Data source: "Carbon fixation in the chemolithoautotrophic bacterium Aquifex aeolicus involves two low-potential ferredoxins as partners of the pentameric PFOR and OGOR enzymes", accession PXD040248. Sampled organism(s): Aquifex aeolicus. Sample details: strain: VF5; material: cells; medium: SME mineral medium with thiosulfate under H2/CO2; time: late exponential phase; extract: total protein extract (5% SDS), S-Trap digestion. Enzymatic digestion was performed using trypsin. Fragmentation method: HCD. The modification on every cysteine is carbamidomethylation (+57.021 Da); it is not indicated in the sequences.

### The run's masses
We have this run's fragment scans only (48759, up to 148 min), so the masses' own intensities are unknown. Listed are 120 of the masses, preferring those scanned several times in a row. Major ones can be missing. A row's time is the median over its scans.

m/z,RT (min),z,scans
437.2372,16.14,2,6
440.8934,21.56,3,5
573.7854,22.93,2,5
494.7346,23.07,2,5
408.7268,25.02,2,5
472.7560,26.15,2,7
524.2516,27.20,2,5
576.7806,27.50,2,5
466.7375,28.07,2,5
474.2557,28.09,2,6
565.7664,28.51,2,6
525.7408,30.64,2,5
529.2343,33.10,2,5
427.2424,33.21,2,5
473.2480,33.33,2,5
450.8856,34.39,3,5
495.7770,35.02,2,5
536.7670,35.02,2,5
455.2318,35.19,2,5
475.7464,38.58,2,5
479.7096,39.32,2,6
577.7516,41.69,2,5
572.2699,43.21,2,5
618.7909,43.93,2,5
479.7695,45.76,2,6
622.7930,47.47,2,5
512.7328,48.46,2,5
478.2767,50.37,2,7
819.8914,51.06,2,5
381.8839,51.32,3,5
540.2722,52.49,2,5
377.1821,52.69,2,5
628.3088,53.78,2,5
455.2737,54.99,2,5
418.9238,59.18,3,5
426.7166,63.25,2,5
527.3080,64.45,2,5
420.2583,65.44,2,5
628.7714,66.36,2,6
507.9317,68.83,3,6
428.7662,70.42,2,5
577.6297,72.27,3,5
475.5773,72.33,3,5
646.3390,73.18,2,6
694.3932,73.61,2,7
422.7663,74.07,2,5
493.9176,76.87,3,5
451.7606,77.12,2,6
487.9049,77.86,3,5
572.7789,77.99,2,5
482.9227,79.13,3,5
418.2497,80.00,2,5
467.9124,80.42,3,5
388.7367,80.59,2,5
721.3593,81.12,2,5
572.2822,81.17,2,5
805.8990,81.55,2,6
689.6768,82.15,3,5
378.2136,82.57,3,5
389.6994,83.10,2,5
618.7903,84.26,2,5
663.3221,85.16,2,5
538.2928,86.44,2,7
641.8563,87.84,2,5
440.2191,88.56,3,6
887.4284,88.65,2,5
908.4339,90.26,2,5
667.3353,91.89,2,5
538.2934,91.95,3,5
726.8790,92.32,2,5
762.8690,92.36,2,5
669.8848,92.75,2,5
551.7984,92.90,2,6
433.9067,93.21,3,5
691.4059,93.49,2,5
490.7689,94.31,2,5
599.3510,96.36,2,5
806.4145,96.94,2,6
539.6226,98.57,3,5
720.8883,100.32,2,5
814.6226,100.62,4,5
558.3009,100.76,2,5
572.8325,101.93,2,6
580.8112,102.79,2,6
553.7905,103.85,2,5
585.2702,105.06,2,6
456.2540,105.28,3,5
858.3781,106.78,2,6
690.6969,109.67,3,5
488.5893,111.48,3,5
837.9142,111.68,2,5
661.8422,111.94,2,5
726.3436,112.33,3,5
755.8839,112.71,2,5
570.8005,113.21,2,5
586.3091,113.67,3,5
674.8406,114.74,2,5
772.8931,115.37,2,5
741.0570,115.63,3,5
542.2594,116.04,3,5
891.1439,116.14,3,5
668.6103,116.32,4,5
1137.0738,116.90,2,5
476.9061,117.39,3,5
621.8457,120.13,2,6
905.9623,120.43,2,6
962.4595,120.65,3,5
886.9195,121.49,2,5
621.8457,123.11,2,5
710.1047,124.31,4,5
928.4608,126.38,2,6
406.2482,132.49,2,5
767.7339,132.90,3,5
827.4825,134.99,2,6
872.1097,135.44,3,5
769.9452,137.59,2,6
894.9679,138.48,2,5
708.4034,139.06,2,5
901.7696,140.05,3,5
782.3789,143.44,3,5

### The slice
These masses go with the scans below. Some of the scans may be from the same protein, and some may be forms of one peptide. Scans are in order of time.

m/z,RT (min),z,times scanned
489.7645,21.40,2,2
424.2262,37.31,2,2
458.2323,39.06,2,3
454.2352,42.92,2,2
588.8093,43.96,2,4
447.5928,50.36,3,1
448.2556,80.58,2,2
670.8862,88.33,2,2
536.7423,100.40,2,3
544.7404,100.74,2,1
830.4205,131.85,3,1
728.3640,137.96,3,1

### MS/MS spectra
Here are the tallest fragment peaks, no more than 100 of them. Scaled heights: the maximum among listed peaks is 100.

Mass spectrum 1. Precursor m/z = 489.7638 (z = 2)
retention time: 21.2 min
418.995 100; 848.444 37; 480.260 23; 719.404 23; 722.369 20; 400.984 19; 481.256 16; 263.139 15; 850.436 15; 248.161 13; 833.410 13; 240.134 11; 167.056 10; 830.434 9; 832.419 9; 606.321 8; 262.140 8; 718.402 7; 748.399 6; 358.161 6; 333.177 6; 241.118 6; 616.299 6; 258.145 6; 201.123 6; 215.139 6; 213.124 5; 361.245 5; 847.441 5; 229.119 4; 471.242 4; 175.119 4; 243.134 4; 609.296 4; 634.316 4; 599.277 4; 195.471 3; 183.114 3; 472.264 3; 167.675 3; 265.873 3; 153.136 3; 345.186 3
Peak identities:
b2-NH3 240.134
y2 262.140
y3 333.177
precursor-NH3^2+ 481.256
y5 609.296
y6 722.369
b7 832.419
y7-NH3 833.410
y7 850.436
Sequences that fit:
1. KQLEFADK (0.90)

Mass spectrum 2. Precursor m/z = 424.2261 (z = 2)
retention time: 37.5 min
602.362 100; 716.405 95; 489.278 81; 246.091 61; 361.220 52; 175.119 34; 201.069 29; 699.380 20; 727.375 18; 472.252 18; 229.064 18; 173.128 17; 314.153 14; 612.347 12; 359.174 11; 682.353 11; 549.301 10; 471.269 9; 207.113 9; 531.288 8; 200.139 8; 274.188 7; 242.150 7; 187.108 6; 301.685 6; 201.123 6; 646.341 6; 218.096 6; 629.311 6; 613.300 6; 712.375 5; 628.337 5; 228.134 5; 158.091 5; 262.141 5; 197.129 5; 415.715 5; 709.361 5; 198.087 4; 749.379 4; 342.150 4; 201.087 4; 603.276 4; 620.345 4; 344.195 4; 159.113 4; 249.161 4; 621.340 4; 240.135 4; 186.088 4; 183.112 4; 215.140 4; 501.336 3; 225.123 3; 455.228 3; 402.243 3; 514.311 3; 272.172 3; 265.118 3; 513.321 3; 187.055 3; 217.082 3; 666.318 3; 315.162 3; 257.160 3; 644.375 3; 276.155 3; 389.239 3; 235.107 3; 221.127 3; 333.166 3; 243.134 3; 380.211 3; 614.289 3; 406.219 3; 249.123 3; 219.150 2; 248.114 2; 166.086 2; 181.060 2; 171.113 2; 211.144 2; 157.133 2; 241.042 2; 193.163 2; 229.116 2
Peak identities:
y1-NH3 158.091
internal-SV-CO 159.113
y1 175.119
internal-SV 187.108
internal-NI-CO 200.139
a2 218.096
internal-NI 228.134
b2-NH3 229.064
internal-IQ 242.150
b2 246.091
y2-NH3 257.160
y2 274.188
y5^2+ 301.685
b3-NH3 342.150
y3-NH3 344.195
b3 359.174
y3 361.220
precursor-NH3^2+ 415.715
y4-H2O 471.269
y4-NH3 472.252
y4 489.278
y5 602.362
y6-NH3 699.380
y6 716.405
Sequences that fit:
1. MNIQSVR (0.99)

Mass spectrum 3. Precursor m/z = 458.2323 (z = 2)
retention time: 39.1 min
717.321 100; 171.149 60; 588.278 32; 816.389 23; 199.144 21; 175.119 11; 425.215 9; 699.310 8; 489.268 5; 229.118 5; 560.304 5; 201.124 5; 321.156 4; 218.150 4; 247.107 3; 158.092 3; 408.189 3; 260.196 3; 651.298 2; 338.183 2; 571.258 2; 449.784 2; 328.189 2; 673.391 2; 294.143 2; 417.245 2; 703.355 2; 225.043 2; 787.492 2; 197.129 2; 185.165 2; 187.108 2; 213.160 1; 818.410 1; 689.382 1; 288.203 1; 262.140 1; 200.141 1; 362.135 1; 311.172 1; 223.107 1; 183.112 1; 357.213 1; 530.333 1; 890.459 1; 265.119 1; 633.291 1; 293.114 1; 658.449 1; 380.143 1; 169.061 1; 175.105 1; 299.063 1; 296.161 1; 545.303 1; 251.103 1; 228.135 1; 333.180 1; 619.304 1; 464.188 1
Peak identities:
y1-NH3 158.092
a2 171.149
y1 175.119
b2 199.144
internal-VE-CO 201.124
internal-YS-CO 223.107
internal-VE 229.118
internal-YS 251.103
internal-EY-CO 265.119
internal-EY 293.114
y2-NH3 321.156
b3 328.189
y2 338.183
internal-EYS-H2O 362.135
internal-EYS 380.143
y3-NH3 408.189
y3 425.215
y4 588.278
y5-H2O 699.310
y5 717.321
y6 816.389
Sequences that fit:
1. VVEYSYR (0.99)

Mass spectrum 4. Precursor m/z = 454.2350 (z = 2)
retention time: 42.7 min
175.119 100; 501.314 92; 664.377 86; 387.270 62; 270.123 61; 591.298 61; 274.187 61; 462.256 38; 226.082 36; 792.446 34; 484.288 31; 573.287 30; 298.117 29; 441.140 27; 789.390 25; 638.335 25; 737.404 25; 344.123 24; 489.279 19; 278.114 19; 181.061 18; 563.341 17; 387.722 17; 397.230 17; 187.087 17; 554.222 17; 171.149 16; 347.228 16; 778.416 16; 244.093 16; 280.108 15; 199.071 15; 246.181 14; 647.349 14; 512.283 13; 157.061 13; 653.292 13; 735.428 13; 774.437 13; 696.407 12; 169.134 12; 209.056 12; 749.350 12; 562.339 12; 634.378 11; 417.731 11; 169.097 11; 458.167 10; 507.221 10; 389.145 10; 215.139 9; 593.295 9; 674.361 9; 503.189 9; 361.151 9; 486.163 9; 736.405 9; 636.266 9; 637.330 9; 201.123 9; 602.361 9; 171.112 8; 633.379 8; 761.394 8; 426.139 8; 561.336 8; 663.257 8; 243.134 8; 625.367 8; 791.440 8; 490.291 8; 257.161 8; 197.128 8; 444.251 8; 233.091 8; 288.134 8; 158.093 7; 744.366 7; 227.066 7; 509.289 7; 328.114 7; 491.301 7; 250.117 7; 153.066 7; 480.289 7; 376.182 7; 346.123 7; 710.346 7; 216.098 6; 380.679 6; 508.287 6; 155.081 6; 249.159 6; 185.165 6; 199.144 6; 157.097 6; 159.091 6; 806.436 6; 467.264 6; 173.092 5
Peak identities:
y1-NH3 158.093
y1 175.119
a2 216.098
b2-H2O 226.082
b2-NH3 227.066
b2 244.093
y2-NH3 257.161
y2 274.187
y3 387.270
b3-H2O 389.145
y4-NH3 484.288
y4 501.314
b4-H2O 503.189
y5-NH3 647.349
y5 664.377
y6-NH3 761.394
y6 778.416
Sequences that fit:
1. ENYNLVR (0.99)

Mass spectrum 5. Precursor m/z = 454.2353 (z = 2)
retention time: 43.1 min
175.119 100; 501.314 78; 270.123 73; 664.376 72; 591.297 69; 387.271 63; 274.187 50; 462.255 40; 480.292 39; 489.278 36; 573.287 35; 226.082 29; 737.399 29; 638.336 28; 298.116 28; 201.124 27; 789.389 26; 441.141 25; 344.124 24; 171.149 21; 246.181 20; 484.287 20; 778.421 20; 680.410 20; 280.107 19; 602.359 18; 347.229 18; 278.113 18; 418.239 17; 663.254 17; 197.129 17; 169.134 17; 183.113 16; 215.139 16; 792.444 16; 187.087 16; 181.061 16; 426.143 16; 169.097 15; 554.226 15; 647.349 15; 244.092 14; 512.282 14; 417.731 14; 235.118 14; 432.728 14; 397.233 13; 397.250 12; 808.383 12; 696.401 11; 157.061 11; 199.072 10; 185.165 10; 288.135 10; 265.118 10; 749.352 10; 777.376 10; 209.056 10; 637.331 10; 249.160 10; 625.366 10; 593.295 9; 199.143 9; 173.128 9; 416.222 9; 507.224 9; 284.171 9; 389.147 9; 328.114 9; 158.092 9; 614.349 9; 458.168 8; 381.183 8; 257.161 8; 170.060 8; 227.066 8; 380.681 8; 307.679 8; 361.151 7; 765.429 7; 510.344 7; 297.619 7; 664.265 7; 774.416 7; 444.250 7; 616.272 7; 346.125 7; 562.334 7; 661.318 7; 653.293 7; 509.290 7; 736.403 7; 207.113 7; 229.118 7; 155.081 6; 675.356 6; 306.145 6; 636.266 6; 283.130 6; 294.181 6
The same precursor as scan 4 and at about the same time. Recurring here: scan 4's b2, y1, y2, y3, y4, y5 and y6.
Peak identities:
y1-NH3 158.092
y1 175.119
b2-H2O 226.082
b2-NH3 227.066
b2 244.092
y2-NH3 257.161
y2 274.187
y3 387.271
b3-H2O 389.147
y4-NH3 484.287
y4 501.314
b5-H2O 616.272
y5-NH3 647.349
y5 664.376
y6 778.421
Sequences that fit:
1. ENYNLVR (0.99)

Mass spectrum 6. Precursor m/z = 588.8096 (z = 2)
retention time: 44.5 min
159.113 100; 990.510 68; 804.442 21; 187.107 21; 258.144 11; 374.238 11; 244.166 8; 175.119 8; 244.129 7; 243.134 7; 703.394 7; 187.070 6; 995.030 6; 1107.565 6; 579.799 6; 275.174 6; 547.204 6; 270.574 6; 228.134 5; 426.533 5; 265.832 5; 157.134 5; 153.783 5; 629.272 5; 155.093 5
Peak identities:
a2 159.113
internal-GE 187.070
b2 187.107
internal-VQ 228.134
b3 244.129
y2-NH3 258.144
y2 275.174
y3 374.238
precursor-H2O^2+ 579.799
y6 703.394
y7 804.442
y9 990.510
Sequences that fit:
1. SVGETTDIVQK (0.99)

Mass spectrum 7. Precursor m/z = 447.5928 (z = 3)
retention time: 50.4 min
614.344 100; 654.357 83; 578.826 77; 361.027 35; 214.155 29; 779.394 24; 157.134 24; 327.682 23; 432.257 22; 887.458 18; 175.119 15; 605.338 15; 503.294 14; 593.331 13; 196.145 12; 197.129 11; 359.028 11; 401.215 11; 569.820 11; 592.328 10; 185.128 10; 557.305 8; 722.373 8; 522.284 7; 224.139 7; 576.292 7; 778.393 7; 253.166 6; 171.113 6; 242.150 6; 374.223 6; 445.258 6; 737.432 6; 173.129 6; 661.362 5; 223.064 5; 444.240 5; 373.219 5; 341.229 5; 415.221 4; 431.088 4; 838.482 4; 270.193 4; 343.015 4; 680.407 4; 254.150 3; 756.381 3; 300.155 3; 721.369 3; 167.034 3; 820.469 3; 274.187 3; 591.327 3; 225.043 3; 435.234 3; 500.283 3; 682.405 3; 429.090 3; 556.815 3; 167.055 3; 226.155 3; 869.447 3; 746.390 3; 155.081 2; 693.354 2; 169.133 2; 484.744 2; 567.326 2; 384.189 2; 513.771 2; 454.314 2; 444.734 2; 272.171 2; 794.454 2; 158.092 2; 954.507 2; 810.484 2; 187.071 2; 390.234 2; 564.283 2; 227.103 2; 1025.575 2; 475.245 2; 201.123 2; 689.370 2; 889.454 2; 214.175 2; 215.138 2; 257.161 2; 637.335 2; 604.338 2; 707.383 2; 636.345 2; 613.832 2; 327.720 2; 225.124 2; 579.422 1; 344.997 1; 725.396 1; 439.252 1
Peak identities:
a2 157.134
y1-NH3 158.092
internal-TV-CO 173.129
y1 175.119
b2 185.128
internal-EG 187.071
internal-TV 201.123
internal-PE 227.103
y2-NH3 257.161
internal-LR 270.193
y2 274.187
internal-ALR 341.229
y4 432.257
b4 454.314
y5 503.294
y10-NH3^2+ 513.771
y10^2+ 522.284
y11-H2O^2+ 569.820
y11^2+ 578.826
y6 604.338
y12-H2O^2+ 605.338
y12^2+ 614.344
y7 661.362
b6 680.407
b7 737.432
a8 810.484
b8-H2O 820.469
b8 838.482
y9-H2O 869.447
y9 887.458
Sequences that fit:
1. LALRPEGTAGTVR (0.99)
Probably mixed in: QIPGVPER, 2+, precursor 448.25. Ions: b2 242.150, y3 401.215, y4 500.283, y5 557.305, y6 654.357

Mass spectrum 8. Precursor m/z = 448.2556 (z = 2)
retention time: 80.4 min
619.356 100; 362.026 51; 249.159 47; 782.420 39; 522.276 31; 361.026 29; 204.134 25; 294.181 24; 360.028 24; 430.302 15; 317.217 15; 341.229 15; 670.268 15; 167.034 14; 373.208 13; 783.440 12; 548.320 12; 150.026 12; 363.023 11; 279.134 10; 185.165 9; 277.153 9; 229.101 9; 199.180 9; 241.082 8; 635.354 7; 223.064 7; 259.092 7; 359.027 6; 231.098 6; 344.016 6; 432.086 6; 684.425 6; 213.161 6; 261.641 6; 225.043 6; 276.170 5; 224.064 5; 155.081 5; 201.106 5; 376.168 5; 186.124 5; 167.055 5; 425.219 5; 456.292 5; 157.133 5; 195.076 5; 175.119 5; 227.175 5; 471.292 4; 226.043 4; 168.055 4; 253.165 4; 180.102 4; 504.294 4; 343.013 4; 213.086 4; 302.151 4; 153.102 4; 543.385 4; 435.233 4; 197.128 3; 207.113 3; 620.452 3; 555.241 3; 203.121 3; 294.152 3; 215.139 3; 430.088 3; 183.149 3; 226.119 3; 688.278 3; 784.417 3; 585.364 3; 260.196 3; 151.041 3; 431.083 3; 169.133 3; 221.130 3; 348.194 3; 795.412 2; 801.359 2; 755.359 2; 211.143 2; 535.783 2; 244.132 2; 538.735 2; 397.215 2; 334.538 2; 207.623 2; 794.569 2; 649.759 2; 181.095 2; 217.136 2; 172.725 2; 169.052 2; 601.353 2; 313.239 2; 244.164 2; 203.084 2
Peak identities:
a2 249.159
b2 277.153
y2 279.134
internal-ALR 341.229
b3 348.194
y3 435.233
internal-YALR 504.294
y4 548.320
y5 619.356
y6 782.420
Sequences that fit:
1. LYALRPY (0.95)

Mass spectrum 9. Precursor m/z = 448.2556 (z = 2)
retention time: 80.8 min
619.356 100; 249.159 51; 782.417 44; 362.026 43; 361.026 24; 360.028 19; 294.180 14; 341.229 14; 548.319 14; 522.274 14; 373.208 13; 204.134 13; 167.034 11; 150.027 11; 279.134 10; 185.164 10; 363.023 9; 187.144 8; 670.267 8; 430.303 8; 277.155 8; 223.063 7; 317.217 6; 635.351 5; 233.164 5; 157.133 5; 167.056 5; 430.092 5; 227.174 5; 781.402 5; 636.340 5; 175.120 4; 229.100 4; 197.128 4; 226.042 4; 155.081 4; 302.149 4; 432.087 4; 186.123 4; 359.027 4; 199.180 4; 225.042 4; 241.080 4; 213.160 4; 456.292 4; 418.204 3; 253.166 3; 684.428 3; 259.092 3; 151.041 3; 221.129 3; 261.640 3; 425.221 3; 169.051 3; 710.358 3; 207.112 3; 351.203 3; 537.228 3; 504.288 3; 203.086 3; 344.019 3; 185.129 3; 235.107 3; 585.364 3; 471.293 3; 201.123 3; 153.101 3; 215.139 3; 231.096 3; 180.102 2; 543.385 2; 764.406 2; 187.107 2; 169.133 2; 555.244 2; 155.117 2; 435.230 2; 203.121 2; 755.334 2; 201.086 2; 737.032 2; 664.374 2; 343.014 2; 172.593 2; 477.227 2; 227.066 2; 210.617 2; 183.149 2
Same precursor as scan 8 and at about the same time. Shared peaks include scan 8's b2, y2, y3, y4, y5 and y6.
Peak identities:
a2 249.159
b2 277.155
y2 279.134
internal-ALR 341.229
y3-NH3 418.204
y3 435.230
y4 548.319
y5 619.356
y6 782.417
Sequences that fit:
1. LYALRPY (0.98)

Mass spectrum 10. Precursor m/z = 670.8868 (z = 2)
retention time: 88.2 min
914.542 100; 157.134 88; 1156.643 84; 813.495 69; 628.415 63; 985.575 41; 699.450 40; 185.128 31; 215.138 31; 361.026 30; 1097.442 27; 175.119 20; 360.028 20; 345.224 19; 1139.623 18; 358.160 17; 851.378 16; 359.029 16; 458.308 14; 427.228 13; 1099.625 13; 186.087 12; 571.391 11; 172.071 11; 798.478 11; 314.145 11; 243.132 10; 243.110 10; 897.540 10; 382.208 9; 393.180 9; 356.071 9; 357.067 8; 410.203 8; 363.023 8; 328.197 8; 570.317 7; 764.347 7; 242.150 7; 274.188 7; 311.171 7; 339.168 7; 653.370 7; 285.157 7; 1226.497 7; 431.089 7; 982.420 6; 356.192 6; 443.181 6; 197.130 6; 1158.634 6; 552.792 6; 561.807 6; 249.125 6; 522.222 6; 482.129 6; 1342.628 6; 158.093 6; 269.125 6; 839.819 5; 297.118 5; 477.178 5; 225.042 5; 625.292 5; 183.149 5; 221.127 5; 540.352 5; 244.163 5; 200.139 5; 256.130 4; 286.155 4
The same neutral mass as scan 7, at another charge, but 38 min later. Shared peaks include scan 7's b2, y1 and y2.
Peak identities:
a2 157.134
y1-NH3 158.093
y1 175.119
b2 185.128
y2 274.188
y11-NH3^2+ 570.317
y11-NH3 1139.623
y11 1156.643
Sequences that fit:
1. LALRPEGTAGTVR (0.85)
Probably mixed in: LEDMSLEEMDK, 2+, precursor 670.29. Ions: b2 243.132, b3 358.160, y3 393.180, y4 522.222, y6 764.347, y7 851.378, y8 982.420, y9 1097.442, y10 1226.497

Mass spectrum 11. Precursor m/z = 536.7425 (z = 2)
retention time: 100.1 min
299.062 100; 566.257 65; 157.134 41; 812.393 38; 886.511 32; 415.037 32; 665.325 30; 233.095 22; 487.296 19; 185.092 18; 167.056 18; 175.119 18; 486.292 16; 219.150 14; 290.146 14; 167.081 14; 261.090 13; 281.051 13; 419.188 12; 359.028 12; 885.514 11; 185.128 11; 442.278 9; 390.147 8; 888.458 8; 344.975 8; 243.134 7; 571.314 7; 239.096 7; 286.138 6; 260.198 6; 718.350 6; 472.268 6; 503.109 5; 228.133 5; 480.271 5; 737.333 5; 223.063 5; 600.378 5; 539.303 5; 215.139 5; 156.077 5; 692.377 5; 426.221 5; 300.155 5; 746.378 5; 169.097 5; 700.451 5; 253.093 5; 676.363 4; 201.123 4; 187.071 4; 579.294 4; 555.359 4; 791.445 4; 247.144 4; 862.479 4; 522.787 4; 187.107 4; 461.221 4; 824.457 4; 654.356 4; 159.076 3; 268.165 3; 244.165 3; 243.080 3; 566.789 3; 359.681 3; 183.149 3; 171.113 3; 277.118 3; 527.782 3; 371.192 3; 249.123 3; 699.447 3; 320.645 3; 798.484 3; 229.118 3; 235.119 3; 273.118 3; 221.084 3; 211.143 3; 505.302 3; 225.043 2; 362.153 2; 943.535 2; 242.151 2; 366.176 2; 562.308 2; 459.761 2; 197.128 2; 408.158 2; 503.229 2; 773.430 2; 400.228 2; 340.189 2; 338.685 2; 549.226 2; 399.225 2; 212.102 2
Peak identities:
y1 175.119
a2 233.095
b2-H2O 243.080
b2 261.090
y2-NH3 273.118
y2 290.146
b3-H2O 390.147
b3 408.158
y3 419.188
y4-NH3 549.226
y4 566.257
y5 665.325
y6 812.393
Sequences that fit:
1. EMFVFEDR (0.99)

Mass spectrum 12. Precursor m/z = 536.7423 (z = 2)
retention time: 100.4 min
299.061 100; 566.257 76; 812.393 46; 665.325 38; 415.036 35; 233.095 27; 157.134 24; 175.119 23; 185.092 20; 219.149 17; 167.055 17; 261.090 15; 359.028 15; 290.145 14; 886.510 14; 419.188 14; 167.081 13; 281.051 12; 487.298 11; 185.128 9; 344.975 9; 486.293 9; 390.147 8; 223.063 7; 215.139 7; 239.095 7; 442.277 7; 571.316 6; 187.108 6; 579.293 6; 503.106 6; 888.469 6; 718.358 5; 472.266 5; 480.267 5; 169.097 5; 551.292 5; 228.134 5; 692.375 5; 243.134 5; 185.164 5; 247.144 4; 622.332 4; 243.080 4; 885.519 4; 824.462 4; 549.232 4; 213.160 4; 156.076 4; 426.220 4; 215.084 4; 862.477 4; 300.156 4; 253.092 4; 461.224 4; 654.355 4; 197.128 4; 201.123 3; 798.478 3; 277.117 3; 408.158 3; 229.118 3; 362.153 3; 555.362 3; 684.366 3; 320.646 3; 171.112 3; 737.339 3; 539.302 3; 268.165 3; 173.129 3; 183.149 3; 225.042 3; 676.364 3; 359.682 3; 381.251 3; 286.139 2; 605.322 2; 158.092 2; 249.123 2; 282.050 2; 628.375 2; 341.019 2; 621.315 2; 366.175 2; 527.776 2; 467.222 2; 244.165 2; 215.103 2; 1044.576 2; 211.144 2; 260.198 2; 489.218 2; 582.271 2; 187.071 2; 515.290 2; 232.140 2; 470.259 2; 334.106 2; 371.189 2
The same precursor as scan 11 and at about the same time. Recurring here: scan 11's b2, b3, y1, y2, y3, y4, y5 and y6.
Peak identities:
y1-NH3 158.092
y1 175.119
a2 233.095
b2-H2O 243.080
b2 261.090
y2 290.145
b3-H2O 390.147
b3 408.158
y3 419.188
b4-H2O 489.218
y4-NH3 549.232
y4 566.257
y5 665.325
y6 812.393
Sequences that fit:
1. EMFVFEDR (0.99)

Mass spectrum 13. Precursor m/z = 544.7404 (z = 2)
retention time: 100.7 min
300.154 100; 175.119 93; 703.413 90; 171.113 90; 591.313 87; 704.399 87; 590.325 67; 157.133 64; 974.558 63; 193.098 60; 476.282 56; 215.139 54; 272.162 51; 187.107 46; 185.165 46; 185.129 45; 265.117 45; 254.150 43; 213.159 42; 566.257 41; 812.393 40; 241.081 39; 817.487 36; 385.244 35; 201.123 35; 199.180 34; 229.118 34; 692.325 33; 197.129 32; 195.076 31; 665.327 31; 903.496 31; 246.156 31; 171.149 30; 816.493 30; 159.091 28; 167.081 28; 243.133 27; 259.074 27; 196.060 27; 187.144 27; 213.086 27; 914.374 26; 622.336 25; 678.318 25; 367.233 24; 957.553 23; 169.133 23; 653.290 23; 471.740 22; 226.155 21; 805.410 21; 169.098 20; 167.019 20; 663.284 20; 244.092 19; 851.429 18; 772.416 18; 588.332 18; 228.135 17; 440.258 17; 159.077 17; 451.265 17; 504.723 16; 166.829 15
Against scan 11, the neutral mass is about 16.00 Da heavier. Recurring here: scan 11's y1, y4, y5 and y6.
Peak identities:
y1 175.119
b2-CH4SO 213.086
b2-H2O 259.074
y4 566.257
y5 665.327
y6 812.393
Sequences that fit:
1. EM[+15.9949]FVFEDR (0.90)

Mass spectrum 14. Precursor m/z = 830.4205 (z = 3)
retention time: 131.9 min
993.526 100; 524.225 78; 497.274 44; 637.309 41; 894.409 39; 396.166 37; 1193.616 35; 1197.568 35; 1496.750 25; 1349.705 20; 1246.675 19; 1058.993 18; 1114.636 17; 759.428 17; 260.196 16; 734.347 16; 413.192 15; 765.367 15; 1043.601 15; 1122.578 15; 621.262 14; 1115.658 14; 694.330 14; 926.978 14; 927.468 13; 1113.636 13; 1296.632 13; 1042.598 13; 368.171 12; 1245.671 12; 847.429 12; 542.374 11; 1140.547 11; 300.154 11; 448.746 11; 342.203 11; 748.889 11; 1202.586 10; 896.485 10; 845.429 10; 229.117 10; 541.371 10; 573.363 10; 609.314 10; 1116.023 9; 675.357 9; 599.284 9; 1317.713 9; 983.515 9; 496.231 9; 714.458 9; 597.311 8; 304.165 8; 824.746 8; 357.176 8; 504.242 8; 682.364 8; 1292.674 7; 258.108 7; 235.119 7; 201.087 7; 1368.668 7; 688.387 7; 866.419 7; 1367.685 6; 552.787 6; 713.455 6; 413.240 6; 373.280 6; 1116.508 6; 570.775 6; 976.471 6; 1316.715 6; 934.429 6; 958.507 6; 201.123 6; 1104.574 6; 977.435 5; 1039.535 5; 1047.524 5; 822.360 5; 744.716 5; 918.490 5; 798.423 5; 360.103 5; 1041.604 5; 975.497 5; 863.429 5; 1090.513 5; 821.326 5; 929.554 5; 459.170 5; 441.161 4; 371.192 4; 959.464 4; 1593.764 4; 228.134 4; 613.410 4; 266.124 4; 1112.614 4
Peak identities:
internal-AE 201.087
internal-EV-CO 201.123
internal-GVA 228.134
internal-EV 229.117
internal-PH 235.119
internal-GAE 258.108
y2 260.196
internal-HQ 266.124
internal-AEV 300.154
internal-VFG 304.165
internal-GAEV 357.176
a3 368.171
internal-IGAE 371.192
y3 373.280
b3 396.166
internal-FHQ 413.192
y8^2+ 448.746
a4 496.231
y9^2+ 497.274
b4 524.225
y10-H2O^2+ 552.787
b10^2+ 570.775
y5 573.363
y11^2+ 597.311
b11^2+ 599.284
a5 609.314
internal-PHADAE 621.262
b5 637.309
y13^2+ 675.357
y6 688.387
b6 694.330
y14^2+ 748.889
y7 759.428
b7 765.367
y15^2+ 798.423
precursor-NH3^3+ 824.746
a8 866.419
b8 894.409
y8 896.485
y18^2+ 926.978
y19^2+ 983.515
y9 993.526
b20^2+ 1058.993
y10-H2O 1104.574
y10 1122.578
b10 1140.547
y11 1193.616
b11 1197.568
y12 1292.674
b12 1296.632
y13 1349.705
b13 1367.685
b15 1593.764
Sequences that fit:
1. [-17.0265]-QFHQIGAEVFGVAEPHADAEIIK (0.99)

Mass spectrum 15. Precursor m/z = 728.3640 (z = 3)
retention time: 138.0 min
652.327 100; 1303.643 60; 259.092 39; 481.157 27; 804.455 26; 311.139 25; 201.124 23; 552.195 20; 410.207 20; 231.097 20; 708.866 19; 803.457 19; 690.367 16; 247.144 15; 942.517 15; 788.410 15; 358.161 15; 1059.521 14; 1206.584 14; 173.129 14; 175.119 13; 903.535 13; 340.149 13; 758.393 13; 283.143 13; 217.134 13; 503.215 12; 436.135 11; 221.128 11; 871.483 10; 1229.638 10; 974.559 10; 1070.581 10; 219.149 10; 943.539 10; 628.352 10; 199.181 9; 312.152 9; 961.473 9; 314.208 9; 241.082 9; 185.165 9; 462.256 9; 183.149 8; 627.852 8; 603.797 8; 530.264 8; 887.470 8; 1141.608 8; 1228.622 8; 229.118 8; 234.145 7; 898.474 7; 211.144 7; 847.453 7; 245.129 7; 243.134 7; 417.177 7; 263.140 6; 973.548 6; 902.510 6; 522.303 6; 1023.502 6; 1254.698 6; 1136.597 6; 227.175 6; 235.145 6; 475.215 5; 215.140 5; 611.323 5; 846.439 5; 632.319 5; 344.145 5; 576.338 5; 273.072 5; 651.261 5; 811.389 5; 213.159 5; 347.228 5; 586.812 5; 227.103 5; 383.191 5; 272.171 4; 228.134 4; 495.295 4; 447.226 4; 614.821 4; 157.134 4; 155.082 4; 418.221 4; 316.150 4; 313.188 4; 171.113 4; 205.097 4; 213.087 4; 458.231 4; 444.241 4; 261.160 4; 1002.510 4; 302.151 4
Peak identities:
y1 175.119
a2 231.097
b2-H2O 241.082
b2 259.092
internal-PFG 302.151
b3-H2O 340.149
b3 358.161
internal-VYF 410.207
internal-PFGD 417.177
y7^2+ 444.241
b4-H2O 503.215
y4 522.303
y9^2+ 530.264
y10^2+ 603.797
y11^2+ 652.327
y12^2+ 708.866
y13^2+ 758.393
y6 788.410
y7 887.470
y8 1002.510
y9 1059.521
y10 1206.584
y11 1303.643
Sequences that fit:
1. EEVYFVIPFGDVHEYALR (0.99)

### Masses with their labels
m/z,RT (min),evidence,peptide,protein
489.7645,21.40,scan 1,KQLEFADK,hisS
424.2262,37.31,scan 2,MNIQSVR,hisS
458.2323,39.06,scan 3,VVEYSYR,hisS
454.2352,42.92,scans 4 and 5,ENYNLVR,hisS
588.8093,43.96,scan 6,SVGETTDIVQK,hisS
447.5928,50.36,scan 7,LALRPEGTAGTVR,hisS
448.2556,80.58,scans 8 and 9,LYALRPY,hisS
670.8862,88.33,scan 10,LALRPEGTAGTVR,hisS
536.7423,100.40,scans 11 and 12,EMFVFEDR,hisS
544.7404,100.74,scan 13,EM[+15.9949]FVFEDR,hisS
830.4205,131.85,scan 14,[-17.0265]-QFHQIGAEVFGVAEPHADAEIIK,hisS
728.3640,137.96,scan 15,EEVYFVIPFGDVHEYALR,hisS

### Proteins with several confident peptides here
- Scans 1, 2, 3, 4, 5, 6, 7, 8, 9, 10, 11, 12, 13, 14 and 15: 10 peptides of Histidine--tRNA ligase (hisS, O66522). These scans cover residues 1-7, 53-71, 76-88, 95-101, 123-145, 251-257, 319-336, 347-353 and 359-366 of its 403 residues.